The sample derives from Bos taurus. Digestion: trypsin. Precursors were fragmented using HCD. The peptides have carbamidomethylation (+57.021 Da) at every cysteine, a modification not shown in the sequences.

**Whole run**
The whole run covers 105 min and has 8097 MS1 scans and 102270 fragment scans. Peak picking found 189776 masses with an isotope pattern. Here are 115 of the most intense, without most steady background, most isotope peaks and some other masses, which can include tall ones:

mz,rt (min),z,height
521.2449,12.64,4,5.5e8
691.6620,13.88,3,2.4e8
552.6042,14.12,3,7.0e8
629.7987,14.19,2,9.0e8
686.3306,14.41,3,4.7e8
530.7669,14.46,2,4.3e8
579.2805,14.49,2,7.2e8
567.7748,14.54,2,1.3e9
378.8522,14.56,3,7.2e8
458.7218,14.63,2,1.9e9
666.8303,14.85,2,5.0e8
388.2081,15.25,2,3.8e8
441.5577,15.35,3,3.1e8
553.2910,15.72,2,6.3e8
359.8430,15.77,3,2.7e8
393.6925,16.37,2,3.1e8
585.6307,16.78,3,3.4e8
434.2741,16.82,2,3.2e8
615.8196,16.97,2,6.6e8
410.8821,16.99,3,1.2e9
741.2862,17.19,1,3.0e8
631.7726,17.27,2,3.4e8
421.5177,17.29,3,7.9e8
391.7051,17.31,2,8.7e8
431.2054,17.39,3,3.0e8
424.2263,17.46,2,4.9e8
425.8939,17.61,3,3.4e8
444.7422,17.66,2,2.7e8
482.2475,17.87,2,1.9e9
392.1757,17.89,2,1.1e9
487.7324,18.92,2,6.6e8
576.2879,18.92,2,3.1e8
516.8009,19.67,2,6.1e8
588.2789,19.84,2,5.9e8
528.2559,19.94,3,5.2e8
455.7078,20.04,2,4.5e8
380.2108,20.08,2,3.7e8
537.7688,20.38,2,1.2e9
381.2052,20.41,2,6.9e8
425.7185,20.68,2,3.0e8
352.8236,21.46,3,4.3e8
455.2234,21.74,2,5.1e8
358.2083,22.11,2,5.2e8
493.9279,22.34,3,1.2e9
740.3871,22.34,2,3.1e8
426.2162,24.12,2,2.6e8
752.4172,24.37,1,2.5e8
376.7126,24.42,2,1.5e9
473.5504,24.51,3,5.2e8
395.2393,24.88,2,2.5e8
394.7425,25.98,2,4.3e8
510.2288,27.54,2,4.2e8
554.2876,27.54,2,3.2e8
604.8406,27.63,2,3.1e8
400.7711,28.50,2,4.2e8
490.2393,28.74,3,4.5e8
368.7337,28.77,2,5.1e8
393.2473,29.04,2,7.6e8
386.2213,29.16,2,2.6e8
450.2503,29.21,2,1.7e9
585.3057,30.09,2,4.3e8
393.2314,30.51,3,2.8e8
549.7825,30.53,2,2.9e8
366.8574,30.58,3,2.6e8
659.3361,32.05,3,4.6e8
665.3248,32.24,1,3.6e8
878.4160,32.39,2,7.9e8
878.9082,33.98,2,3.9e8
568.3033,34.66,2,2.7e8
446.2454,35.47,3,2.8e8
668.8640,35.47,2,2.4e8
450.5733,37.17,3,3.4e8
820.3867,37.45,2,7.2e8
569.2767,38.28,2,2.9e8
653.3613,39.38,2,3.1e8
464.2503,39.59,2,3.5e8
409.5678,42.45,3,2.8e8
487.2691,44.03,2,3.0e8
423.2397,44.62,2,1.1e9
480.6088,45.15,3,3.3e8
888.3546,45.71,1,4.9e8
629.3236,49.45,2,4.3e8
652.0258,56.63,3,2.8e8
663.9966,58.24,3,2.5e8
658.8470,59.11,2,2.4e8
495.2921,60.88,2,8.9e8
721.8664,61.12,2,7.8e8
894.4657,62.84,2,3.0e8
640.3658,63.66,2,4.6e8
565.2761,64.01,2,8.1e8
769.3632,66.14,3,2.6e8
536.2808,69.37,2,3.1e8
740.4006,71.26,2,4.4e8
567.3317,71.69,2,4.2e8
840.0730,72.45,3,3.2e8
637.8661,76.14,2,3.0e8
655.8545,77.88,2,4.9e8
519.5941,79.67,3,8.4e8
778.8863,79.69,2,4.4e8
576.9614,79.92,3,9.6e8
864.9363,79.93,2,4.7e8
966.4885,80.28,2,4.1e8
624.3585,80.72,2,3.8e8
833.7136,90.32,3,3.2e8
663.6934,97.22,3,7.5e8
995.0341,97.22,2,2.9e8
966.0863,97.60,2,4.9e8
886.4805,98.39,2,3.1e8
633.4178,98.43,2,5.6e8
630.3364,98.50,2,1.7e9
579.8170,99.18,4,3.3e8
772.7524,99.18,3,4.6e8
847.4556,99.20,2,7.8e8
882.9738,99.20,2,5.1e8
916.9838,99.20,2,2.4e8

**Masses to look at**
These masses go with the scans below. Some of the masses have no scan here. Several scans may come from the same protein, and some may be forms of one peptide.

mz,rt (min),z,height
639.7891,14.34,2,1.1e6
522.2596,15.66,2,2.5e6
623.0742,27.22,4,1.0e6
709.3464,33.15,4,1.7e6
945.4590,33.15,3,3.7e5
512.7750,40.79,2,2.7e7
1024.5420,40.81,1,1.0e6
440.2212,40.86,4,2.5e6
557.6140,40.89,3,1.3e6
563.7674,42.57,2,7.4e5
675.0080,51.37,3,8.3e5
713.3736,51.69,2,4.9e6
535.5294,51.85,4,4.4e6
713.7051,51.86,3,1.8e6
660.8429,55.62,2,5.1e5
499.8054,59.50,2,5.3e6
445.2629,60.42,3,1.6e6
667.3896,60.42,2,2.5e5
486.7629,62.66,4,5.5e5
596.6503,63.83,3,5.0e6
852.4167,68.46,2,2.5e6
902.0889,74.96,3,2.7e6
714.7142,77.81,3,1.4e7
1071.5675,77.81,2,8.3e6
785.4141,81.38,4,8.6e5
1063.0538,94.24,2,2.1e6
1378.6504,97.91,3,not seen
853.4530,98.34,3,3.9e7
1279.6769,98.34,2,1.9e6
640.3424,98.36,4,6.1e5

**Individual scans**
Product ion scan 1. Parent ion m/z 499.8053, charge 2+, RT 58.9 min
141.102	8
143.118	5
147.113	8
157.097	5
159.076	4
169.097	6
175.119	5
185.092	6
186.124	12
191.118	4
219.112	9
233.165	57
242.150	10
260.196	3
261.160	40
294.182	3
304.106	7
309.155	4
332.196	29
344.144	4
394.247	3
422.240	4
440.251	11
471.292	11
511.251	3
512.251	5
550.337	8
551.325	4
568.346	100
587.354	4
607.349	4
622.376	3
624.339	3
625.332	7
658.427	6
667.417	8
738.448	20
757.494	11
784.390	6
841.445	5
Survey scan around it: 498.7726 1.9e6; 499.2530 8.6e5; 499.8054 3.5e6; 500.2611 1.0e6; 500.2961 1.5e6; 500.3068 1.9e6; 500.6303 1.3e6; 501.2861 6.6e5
Leading candidate: LFAVPPNLK
Chance of being right: 99%
Source protein: Collagen alpha-2(VI) chain (COL6A2, A0AAA9TXG2)
Ions assigned: y1 147.113, internal FA-CO 191.118, internal FA 219.112, a2 233.165, y2 260.196, b2 261.160, internal VPP 294.182, internal PPN 309.155, b3 332.196, internal PPNL 422.240, y4 471.292, y5-NH3 551.325, y5 568.346, y6 667.417, y7 738.448

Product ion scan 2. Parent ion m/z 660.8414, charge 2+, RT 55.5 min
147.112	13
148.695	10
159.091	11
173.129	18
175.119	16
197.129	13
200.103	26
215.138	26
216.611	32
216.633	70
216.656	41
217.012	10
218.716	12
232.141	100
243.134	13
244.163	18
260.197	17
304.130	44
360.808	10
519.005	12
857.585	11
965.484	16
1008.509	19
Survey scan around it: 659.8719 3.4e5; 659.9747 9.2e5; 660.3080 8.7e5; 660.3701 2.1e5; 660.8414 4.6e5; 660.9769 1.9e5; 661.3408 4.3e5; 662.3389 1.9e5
Leading candidate: no peptide assigned

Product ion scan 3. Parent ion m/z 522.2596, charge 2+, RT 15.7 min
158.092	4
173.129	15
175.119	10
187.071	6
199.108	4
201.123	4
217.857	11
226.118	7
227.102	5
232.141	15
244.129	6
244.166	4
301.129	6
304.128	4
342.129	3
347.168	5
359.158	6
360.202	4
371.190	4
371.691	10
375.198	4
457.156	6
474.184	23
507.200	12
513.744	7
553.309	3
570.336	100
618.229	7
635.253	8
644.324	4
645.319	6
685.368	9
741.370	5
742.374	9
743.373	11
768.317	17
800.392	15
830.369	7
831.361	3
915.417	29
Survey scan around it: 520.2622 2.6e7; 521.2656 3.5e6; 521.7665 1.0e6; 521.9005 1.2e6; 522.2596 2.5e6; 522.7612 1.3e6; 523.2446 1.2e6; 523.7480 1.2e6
Leading candidate: KDDDPLNAR
Chance of being right: 99%
Source protein: Collagen alpha-2(VI) chain (COL6A2, A0AAA9TXG2)
Ions assigned: y1-NH3 158.092, y1 175.119, b2-H2O 226.118, b2-NH3 227.102, b2 244.129, b3-NH3 342.129, b3 359.158, y3 360.202, b4-NH3 457.156, b4 474.184, parent-NH3 2+ 513.744, y5-NH3 553.309, y5 570.336, y6 685.368, y7 800.392, y8 915.417

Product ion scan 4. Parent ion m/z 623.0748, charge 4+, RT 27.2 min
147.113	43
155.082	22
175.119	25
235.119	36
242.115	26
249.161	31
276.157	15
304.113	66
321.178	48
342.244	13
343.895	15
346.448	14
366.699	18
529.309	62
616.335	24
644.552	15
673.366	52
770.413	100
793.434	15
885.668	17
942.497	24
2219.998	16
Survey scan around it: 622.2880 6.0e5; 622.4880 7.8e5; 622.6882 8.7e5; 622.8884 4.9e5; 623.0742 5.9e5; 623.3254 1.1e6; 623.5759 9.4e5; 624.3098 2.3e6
Leading candidate: HPGAHQVSNLHGNVVTAPGSPSLGR
Chance of being right: 90%
Source protein: Tensin-1 (TNS1, Q9GLM4)
Ions assigned: internal PG 155.082, y1 175.119, b2 235.119, internal PGS 242.115, y5 529.309, y6 616.335, y7 673.366, y8 770.413, y10 942.497

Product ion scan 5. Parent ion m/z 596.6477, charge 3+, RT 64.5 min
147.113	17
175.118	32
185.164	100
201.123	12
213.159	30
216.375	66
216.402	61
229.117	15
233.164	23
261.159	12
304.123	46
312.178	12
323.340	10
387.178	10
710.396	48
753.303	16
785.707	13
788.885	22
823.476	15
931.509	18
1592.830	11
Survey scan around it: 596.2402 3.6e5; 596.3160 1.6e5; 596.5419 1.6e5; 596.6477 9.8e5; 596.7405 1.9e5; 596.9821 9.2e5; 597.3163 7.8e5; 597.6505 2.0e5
Leading candidate: VLEEIDEHIGELVHR
Chance of being right: 90%
Source protein: Bis(5'-adenosyl)-triphosphatase ENPP4 (ENPP4, A2VDP5)
Ions assigned: y1 175.118, a2 185.164, internal ID-CO 201.123, b2 213.159, internal ID 229.117, y2 312.178, y6 710.396, y7 823.476

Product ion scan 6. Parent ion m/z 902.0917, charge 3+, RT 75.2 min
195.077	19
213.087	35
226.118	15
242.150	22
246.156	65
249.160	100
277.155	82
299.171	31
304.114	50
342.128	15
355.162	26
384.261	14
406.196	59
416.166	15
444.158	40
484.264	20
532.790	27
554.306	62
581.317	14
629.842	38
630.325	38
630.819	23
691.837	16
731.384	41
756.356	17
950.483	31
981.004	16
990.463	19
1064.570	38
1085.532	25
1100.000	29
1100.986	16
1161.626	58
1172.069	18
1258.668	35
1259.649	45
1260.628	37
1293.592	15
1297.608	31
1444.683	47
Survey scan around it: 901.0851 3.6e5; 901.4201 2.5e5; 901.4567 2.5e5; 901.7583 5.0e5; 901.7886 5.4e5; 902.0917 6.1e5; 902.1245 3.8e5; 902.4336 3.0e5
Leading candidate: YLEVGYVDDTQFVRFDSDAPNPR at M+1
Chance of being right: 55%
Could also be: YLEVGYVDDTQ[Deamidated]FVRFDSDAPNPR, probability 5%
Source protein: MHC class I antigen (A0A7S6NJ37), if the peptide is right
Ions assigned for the first candidate: a2 249.160, b2 277.155, b3 406.196, y5 554.306, y7 756.356, y19 2+ 1100.000

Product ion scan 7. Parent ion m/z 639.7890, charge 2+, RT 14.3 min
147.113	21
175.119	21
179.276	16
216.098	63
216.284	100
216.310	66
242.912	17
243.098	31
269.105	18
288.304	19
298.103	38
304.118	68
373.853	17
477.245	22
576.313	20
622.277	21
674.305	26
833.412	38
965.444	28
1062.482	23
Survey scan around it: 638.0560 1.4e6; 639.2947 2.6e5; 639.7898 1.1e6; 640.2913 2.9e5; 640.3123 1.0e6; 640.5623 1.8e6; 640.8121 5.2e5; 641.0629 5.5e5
Leading candidate: [Acetyl]-AEAPGHPGSEER
Chance of being right: 70%
Source protein: Lymphocyte-specific protein 1 (LSP1, Q0P5E0), if the peptide is right
Ions assigned: y1 175.119, b2 243.098, y6 674.305, y9 965.444

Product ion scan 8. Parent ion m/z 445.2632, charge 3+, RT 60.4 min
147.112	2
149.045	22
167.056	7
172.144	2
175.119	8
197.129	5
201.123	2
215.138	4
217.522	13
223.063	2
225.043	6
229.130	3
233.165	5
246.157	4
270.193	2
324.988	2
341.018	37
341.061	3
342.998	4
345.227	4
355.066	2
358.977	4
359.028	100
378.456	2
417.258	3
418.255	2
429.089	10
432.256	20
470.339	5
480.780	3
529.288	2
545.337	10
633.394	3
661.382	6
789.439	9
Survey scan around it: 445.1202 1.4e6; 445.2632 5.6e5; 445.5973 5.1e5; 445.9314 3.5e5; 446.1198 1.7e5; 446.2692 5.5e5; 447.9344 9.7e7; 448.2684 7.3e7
Leading candidate: FLRPFQLSVAR
Chance of being right: 99%
Source protein: Ribosomal protein L7 like 1 (RPL7L1, A0A3Q1LLN9)
Ions assigned: y1 175.119, y2-NH3 229.130, a2 233.165, y2 246.157, y3 345.227, b3 417.258, y4 432.256, internal RPFQ 529.288, y5 545.337, b5 661.382, b6 789.439

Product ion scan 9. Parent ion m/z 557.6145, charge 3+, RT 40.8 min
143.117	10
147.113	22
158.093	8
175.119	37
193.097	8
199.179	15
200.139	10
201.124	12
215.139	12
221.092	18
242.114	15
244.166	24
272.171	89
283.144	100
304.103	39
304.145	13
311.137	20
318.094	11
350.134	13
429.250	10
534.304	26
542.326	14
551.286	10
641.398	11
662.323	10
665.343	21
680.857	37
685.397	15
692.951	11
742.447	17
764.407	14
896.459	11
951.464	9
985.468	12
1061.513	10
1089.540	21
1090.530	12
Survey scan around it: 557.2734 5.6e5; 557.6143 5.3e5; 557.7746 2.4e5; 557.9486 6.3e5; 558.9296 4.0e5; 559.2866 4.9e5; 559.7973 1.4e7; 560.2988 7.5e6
Leading candidate: YFSTAVSRPGFGEPR
Chance of being right: 90%
Source protein: MHC class I antigen (A0A7S6NJ37)
Ions assigned: y1-NH3 158.093, y1 175.119, y2 272.171, a2 283.144, b2 311.137, y10 2+ 551.286, y6 662.323, y13 2+ 680.857, y9-NH3 985.468

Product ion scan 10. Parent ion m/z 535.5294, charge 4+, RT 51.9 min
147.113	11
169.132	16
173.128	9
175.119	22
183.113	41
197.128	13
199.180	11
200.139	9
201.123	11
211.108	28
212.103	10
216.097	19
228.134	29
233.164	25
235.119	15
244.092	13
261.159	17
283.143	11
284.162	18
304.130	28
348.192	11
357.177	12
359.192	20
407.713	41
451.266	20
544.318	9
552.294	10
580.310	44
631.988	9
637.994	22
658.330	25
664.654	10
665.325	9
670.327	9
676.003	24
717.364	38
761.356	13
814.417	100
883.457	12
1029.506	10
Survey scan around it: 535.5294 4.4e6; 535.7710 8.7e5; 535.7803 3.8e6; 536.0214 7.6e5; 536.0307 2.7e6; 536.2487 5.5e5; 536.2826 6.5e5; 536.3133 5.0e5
Leading candidate: LNEQGLRDIANTPHELYR
Chance of being right: 99%
Source protein: Collagen alpha-2(VI) chain (COL6A2, A0AAA9TXG2)
Ions assigned: y1 175.119, a2 200.139, b2-NH3 211.108, internal NT 216.097, b2 228.134, internal PH 235.119, internal NE 244.092, b3 357.177, y5 2+ 359.192, y6 2+ 407.713, y3 451.266, y14 3+ 552.294, y4 580.310, y16 3+ 637.994, y17 3+ 676.003, y5 717.364, y6 814.417, y15-NH3 2+ 883.457, y8 1029.506

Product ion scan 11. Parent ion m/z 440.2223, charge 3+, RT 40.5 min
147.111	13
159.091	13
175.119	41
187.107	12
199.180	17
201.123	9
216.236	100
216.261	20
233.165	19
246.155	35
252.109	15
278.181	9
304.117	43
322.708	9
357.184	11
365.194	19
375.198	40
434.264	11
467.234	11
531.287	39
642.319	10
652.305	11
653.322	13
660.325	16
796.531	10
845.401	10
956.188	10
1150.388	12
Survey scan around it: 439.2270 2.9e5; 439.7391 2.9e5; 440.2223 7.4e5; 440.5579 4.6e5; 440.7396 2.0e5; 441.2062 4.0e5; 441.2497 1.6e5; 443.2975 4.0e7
Leading candidate: LNHFFEGVEAR
Chance of being right: 99%
Source protein: Exocyst complex component 1 (EXOC1, F1MC63)
Ions assigned: y1 175.119, y2 246.155, y3-H2O 357.184, b3 365.194, y3 375.198, y5 531.287, y6-H2O 642.319, y6 660.325, b7 845.401

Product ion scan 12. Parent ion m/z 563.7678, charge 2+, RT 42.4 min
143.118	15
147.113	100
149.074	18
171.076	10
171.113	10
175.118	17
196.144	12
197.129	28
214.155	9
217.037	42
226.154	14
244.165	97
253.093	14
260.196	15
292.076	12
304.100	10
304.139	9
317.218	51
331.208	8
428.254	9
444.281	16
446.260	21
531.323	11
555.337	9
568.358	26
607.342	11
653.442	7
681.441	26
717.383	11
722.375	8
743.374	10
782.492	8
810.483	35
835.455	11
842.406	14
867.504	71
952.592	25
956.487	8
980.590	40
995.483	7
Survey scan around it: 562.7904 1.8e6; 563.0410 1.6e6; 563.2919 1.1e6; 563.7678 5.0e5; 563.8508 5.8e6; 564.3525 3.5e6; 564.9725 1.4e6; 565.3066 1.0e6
Leading candidate: MCLDYPVTK
Chance of being right: 99%
Source protein: PTTG1 interacting protein (PTTG1IP, Q2KI48)
Ions assigned: y1 147.113, b2 292.076, y4 444.281, y5 607.342, y6 722.375, y7 835.455, y8 995.483

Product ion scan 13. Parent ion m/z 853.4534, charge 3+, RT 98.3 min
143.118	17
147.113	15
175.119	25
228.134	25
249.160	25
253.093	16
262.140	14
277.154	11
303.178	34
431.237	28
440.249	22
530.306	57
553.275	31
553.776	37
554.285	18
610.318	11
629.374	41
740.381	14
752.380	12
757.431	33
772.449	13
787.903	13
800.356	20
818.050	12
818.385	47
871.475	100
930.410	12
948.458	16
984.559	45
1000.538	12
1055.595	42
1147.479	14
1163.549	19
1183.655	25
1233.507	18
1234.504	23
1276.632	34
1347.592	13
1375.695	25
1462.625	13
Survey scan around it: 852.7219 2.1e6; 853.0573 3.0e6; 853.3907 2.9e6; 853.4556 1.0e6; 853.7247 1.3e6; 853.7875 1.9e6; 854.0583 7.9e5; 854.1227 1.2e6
Leading candidate: YLNSFSHVGTGIVQAINQVVQGAR
Chance of being right: 99%
Source protein: Collagen alpha-2(VI) chain (COL6A2, A0AAA9TXG2)
Ions assigned: y1 175.119, internal LN 228.134, a2 249.160, b2 277.154, y3 303.178, y4 431.237, y5 530.306, y6 629.374, b14 2+ 752.380, y7 757.431, b15 2+ 787.903, y8 871.475, b8 948.458, y9 984.559, y10 1055.595, b11 1163.549, y11 1183.655, b12 1276.632, b13 1375.695

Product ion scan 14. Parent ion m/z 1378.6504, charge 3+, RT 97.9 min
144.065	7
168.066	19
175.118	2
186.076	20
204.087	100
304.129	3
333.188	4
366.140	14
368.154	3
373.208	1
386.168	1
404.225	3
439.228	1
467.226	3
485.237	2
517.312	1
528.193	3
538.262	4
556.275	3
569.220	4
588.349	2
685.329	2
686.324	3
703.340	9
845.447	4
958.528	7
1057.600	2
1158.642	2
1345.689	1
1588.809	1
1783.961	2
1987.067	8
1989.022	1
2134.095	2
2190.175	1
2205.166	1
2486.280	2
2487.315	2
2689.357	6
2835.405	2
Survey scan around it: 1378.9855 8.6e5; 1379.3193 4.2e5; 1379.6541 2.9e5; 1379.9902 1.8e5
Leading candidate: EQQVAFPLTSNLTVIQEALASAR, glycosylated (about 1648 Da of glycan, composition uncertain)
Chance of being right: 90%
Source protein: Collagen alpha-2(VI) chain (COL6A2, A0AAA9TXG2)
Ions assigned: HexNAc fragment 144.065, HexNAc-2H2O 168.066, y1 175.118, HexNAc-H2O 186.076, HexNAc 204.087, y3 333.188, HexHexNAc 366.140, b3-H2O 368.154, b3 386.168, y4 404.225, b4-H2O 467.226, b4 485.237, y5 517.312, Hex2HexNAc 528.193, b5-H2O 538.262, b5 556.275, y6 588.349, b6-H2O 685.329, b6-NH3 686.324, b6 703.340, y8 845.447, y9 958.528, y10 1057.600, y11 1158.642, y17 1783.961, Y0 2486.280, Y1 2689.357

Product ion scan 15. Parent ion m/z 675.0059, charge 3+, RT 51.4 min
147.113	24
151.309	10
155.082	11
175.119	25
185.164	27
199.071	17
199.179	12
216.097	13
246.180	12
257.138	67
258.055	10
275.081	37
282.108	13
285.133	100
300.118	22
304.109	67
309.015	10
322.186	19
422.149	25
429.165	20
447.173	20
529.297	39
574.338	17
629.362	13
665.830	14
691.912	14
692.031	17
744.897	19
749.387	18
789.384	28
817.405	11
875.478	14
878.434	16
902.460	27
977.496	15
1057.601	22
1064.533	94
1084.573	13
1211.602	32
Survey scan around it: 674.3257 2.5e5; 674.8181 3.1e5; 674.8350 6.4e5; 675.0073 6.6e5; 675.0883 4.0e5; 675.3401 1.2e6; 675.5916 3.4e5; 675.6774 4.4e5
Leading candidate: NCFLCATVTTERPVQVK
Chance of being right: 90%
Source protein: Exocyst complex component 1 (EXOC1, F1MC63)
Ions assigned: y1 147.113, y2 246.180, b2-NH3 258.055, b2 275.081, b3 422.149, y11 2+ 629.362, y13 2+ 744.897, y9 1057.601

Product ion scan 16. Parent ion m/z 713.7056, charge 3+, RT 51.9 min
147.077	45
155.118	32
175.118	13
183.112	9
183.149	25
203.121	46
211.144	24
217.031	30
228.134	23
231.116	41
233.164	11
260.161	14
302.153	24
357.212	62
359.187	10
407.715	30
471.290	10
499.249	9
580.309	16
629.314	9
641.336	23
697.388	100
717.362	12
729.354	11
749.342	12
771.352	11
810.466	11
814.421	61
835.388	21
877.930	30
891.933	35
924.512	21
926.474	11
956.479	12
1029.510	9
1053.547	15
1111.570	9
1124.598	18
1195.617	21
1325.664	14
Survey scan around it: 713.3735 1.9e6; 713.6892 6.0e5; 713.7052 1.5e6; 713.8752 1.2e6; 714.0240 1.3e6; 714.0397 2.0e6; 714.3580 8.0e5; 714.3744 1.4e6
The same neutral mass as scan 10, in a different charge state and at about the same time. Shared peaks include that scan's b2, y1, y4, y5, y5 2+, y6, y6 2+ and y8.
Leading candidate: LNEQGLRDIANTPHELYR
Chance of being right: 90%
Source protein: Collagen alpha-2(VI) chain (COL6A2, A0AAA9TXG2)
Ions assigned: y1 175.118, b2 228.134, y5 2+ 359.187, y6 2+ 407.715, y4 580.309, y5 717.362, y6 814.421, b8 926.474, y16 2+ 956.479, y8 1029.510, y10-H2O 1195.617, b12 1325.664

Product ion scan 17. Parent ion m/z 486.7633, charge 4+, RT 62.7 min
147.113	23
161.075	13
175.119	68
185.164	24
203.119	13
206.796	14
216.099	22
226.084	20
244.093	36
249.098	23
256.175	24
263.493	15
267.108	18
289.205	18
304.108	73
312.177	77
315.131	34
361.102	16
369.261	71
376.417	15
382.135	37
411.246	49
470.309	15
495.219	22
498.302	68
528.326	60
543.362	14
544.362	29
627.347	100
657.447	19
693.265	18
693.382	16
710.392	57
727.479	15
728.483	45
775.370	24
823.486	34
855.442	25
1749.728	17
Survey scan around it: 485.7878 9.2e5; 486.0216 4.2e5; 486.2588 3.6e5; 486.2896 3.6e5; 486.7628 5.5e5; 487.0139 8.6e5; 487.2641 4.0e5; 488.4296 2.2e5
Against scan 5, this peptide measures about 156.10 Da heavier. Shared peaks include that scan's y1, y2, y6 and y7. Shifted by that mass: scan 5's b2 to 369.261 (b3 here).
Leading candidate: RVLEEIDEHIGELVHR
Chance of being right: 99%
Source protein: Bis(5'-adenosyl)-triphosphatase ENPP4 (ENPP4, A2VDP5)
Ions assigned: y1 175.119, internal EH-H2O 249.098, b2 256.175, internal EH 267.108, y2 312.177, b3 369.261, internal DEH 382.135, y3 411.246, a4 470.309, internal IDEH 495.219, b4 498.302, b5 627.347, y6 710.392, y7 823.486

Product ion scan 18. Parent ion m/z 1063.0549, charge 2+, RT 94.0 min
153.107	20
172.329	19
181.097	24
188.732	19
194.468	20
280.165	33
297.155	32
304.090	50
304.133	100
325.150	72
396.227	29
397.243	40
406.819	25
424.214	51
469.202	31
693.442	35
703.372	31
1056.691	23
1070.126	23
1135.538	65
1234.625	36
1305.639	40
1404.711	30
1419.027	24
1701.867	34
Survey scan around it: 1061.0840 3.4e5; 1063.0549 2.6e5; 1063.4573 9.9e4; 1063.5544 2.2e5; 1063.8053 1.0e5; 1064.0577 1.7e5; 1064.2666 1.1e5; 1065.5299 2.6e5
Leading candidate: [Gln->pyro-Glu]-QNVVPTVVAVGSDVDTDVLSK
Chance of being right: 90%
Source protein: Collagen alpha-2(VI) chain (COL6A2, A0AAA9TXG2)
Ions assigned: a3 297.155, b3 325.150, internal VVPT 397.243, b4 424.214, b7-H2O 703.372, y11 1135.538, y12 1234.625, y13 1305.639, y14 1404.711, y17 1701.867

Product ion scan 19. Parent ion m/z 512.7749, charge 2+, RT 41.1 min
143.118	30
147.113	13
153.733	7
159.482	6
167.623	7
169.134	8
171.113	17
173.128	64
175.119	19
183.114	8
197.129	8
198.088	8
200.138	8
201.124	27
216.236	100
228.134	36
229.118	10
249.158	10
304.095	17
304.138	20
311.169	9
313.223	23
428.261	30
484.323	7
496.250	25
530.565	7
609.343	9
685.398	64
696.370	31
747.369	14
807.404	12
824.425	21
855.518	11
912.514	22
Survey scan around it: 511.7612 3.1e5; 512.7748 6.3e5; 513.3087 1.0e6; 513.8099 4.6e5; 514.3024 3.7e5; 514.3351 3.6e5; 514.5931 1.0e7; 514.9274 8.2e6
Leading candidate: SLQSISSFR
Chance of being right: 99%
Source protein: Collagen alpha-2(VI) chain (COL6A2, A0AAA9TXG2)
Ions assigned: a2 173.128, y1 175.119, b2-H2O 183.114, b2 201.124, b3-H2O 311.169, y4 496.250, y5 609.343, y6 696.370, y7-NH3 807.404, y7 824.425

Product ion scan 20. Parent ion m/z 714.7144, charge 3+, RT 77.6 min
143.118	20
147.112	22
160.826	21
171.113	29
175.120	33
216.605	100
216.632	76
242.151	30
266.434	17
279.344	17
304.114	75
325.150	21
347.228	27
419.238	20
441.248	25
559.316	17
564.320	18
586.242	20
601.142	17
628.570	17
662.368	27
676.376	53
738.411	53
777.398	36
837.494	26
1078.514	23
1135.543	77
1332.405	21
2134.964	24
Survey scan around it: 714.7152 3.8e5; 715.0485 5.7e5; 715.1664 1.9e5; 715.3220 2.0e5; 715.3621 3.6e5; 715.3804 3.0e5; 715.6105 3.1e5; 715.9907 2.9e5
Leading candidate: QNVVPTVVAVGSDVDTDVLSK
Chance of being right: 90%
Source protein: Collagen alpha-2(VI) chain (COL6A2, A0AAA9TXG2)
Ions assigned: y1 147.112, b3-NH3 325.150, y3 347.228, b4 441.248, y6 662.368, b7 738.411, y7 777.398, b8 837.494, y10 1078.514, y11 1135.543

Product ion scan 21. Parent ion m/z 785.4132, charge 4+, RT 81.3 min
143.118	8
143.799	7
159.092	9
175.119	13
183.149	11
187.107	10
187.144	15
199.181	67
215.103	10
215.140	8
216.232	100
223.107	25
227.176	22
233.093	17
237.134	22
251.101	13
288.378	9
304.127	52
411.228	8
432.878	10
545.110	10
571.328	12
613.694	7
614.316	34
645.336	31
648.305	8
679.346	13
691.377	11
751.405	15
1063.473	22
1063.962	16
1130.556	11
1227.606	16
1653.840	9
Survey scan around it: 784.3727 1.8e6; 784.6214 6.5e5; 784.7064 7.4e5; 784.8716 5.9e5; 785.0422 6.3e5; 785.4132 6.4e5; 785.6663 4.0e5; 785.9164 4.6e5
Leading candidate: VHLESLGLSRPSPQPLAEPPMSGLPEFPR
Chance of being right: 90%
Source protein: Tensin-1 (TNS1, Q9GLM4)
Ions assigned: y1 175.119, b2 237.134, b16 3+ 571.328, y11 2+ 614.316, y5 645.336, b14 2+ 751.405, y10 1130.556, y11 1227.606

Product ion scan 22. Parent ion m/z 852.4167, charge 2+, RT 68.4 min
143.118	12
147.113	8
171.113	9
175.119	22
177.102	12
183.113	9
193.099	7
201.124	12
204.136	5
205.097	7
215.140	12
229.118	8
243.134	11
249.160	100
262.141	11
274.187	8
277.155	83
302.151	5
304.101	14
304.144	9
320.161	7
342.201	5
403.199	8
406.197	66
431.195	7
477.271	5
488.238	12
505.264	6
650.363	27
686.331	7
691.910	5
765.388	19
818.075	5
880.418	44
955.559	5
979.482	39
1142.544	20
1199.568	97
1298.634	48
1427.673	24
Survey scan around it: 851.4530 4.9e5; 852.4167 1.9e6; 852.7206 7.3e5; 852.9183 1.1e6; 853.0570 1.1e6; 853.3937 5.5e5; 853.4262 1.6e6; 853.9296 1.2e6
Leading candidate: YLEVGYVDDTQFVR
Chance of being right: 99%
Source protein: MHC class I antigen (A0A7S6NJ37)
Ions assigned: y1 175.119, internal EV-CO 201.124, internal LE-CO 215.140, internal EV 229.118, internal LE 243.134, a2 249.160, y2 274.187, b2 277.155, internal VGY 320.161, internal LEV 342.201, b3 406.197, a4 477.271, b4 505.264, y5 650.363, y6 765.388, y7 880.418, y8 979.482, y9 1142.544, y10 1199.568, y11 1298.634, y12 1427.673

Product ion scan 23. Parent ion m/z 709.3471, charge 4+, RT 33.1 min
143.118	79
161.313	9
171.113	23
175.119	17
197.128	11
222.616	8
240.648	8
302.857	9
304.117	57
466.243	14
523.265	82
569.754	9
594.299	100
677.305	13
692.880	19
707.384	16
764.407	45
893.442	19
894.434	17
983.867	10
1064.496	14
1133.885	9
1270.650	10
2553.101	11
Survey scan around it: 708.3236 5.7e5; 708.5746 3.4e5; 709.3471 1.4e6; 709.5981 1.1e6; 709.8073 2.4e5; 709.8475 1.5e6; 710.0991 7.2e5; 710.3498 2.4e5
Leading candidate: AVSAQAGHTAPMRPSYSTQEGLAGYQR
Chance of being right: 90%
Source protein: Tensin-1 (TNS1, Q9GLM4)
Ions assigned: a2 143.118, b2 171.113, y1 175.119, y3 466.243, y4 523.265, y5 594.299, y6 707.384, y7 764.407, y8 893.442, b10 894.434, b21 2+ 1064.496

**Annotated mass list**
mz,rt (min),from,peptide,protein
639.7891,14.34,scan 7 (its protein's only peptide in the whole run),[Acetyl]-AEAPGHPGSEER (uncertain),"LSP1, if the peptide is right (rests on one peptide)"
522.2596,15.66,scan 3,KDDDPLNAR,COL6A2
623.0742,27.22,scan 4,HPGAHQVSNLHGNVVTAPGSPSLGR,TNS1
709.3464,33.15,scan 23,AVSAQAGHTAPMRPSYSTQEGLAGYQR,TNS1
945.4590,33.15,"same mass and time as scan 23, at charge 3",AVSAQAGHTAPMRPSYSTQEGLAGYQR,TNS1
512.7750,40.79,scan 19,SLQSISSFR,COL6A2
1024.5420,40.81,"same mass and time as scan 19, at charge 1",SLQSISSFR,COL6A2
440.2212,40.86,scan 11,LNHFFEGVEAR,EXOC1
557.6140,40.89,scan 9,YFSTAVSRPGFGEPR,MHC class I antigen (A0A7S6NJ37)
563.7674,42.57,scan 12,MCLDYPVTK,PTTG1IP
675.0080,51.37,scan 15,NCFLCATVTTERPVQVK,EXOC1
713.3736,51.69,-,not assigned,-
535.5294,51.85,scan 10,LNEQGLRDIANTPHELYR,COL6A2
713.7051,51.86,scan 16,LNEQGLRDIANTPHELYR,COL6A2
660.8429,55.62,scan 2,not assigned,-
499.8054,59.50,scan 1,LFAVPPNLK,COL6A2
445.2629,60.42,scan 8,FLRPFQLSVAR,RPL7L1
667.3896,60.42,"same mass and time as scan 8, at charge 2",FLRPFQLSVAR,RPL7L1
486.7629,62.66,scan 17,RVLEEIDEHIGELVHR,ENPP4
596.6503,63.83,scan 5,VLEEIDEHIGELVHR,ENPP4
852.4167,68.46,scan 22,YLEVGYVDDTQFVR,MHC class I antigen (A0A7S6NJ37)
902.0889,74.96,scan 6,YLEVGYVDDTQFVRFDSDAPNPR at M+1 (uncertain),"MHC class I antigen (A0A7S6NJ37), if the peptide is right"
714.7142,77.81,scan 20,QNVVPTVVAVGSDVDTDVLSK,COL6A2
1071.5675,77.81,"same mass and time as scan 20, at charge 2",QNVVPTVVAVGSDVDTDVLSK,COL6A2
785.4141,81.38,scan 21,VHLESLGLSRPSPQPLAEPPMSGLPEFPR,TNS1
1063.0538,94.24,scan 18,[Gln->pyro-Glu]-QNVVPTVVAVGSDVDTDVLSK,COL6A2
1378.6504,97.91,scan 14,"EQQVAFPLTSNLTVIQEALASAR with an N-glycan of about 1648 Da, composition not settled",COL6A2
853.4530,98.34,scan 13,YLNSFSHVGTGIVQAINQVVQGAR,COL6A2
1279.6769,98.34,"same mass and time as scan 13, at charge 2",YLNSFSHVGTGIVQAINQVVQGAR,COL6A2
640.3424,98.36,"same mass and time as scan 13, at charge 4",YLNSFSHVGTGIVQAINQVVQGAR,COL6A2

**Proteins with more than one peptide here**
- Scans 1, 3, 10, 13, 14, 16, 18, 19 and 20: 7 peptides of Collagen alpha-2(VI) chain (COL6A2, A0AAA9TXG2). These scans cover residues 129-137, 195-221, 876-884, 895-941 and 975-995 of its 1027 residues.
- Scans 4, 21 and 23: 3 peptides of Tensin-1 (TNS1, Q9GLM4). These scans cover residues 692-718, 798-826 and 1397-1421 of its 1883 residues.
- Scans 5 and 17: 2 peptides of Bis(5'-adenosyl)-triphosphatase ENPP4 (ENPP4, A2VDP5). These scans cover residues 205-220 of its 453 residues.
- Scans 9 and 22: 2 peptides of MHC class I antigen (A0A7S6NJ37). These scans cover residues 28-56 of its 359 residues. Scan 6 may belong here too.
- Scans 11 and 15: 2 peptides of Exocyst complex component 1 (EXOC1, F1MC63). These scans cover residues 35-51 and 803-813 of its 919 residues.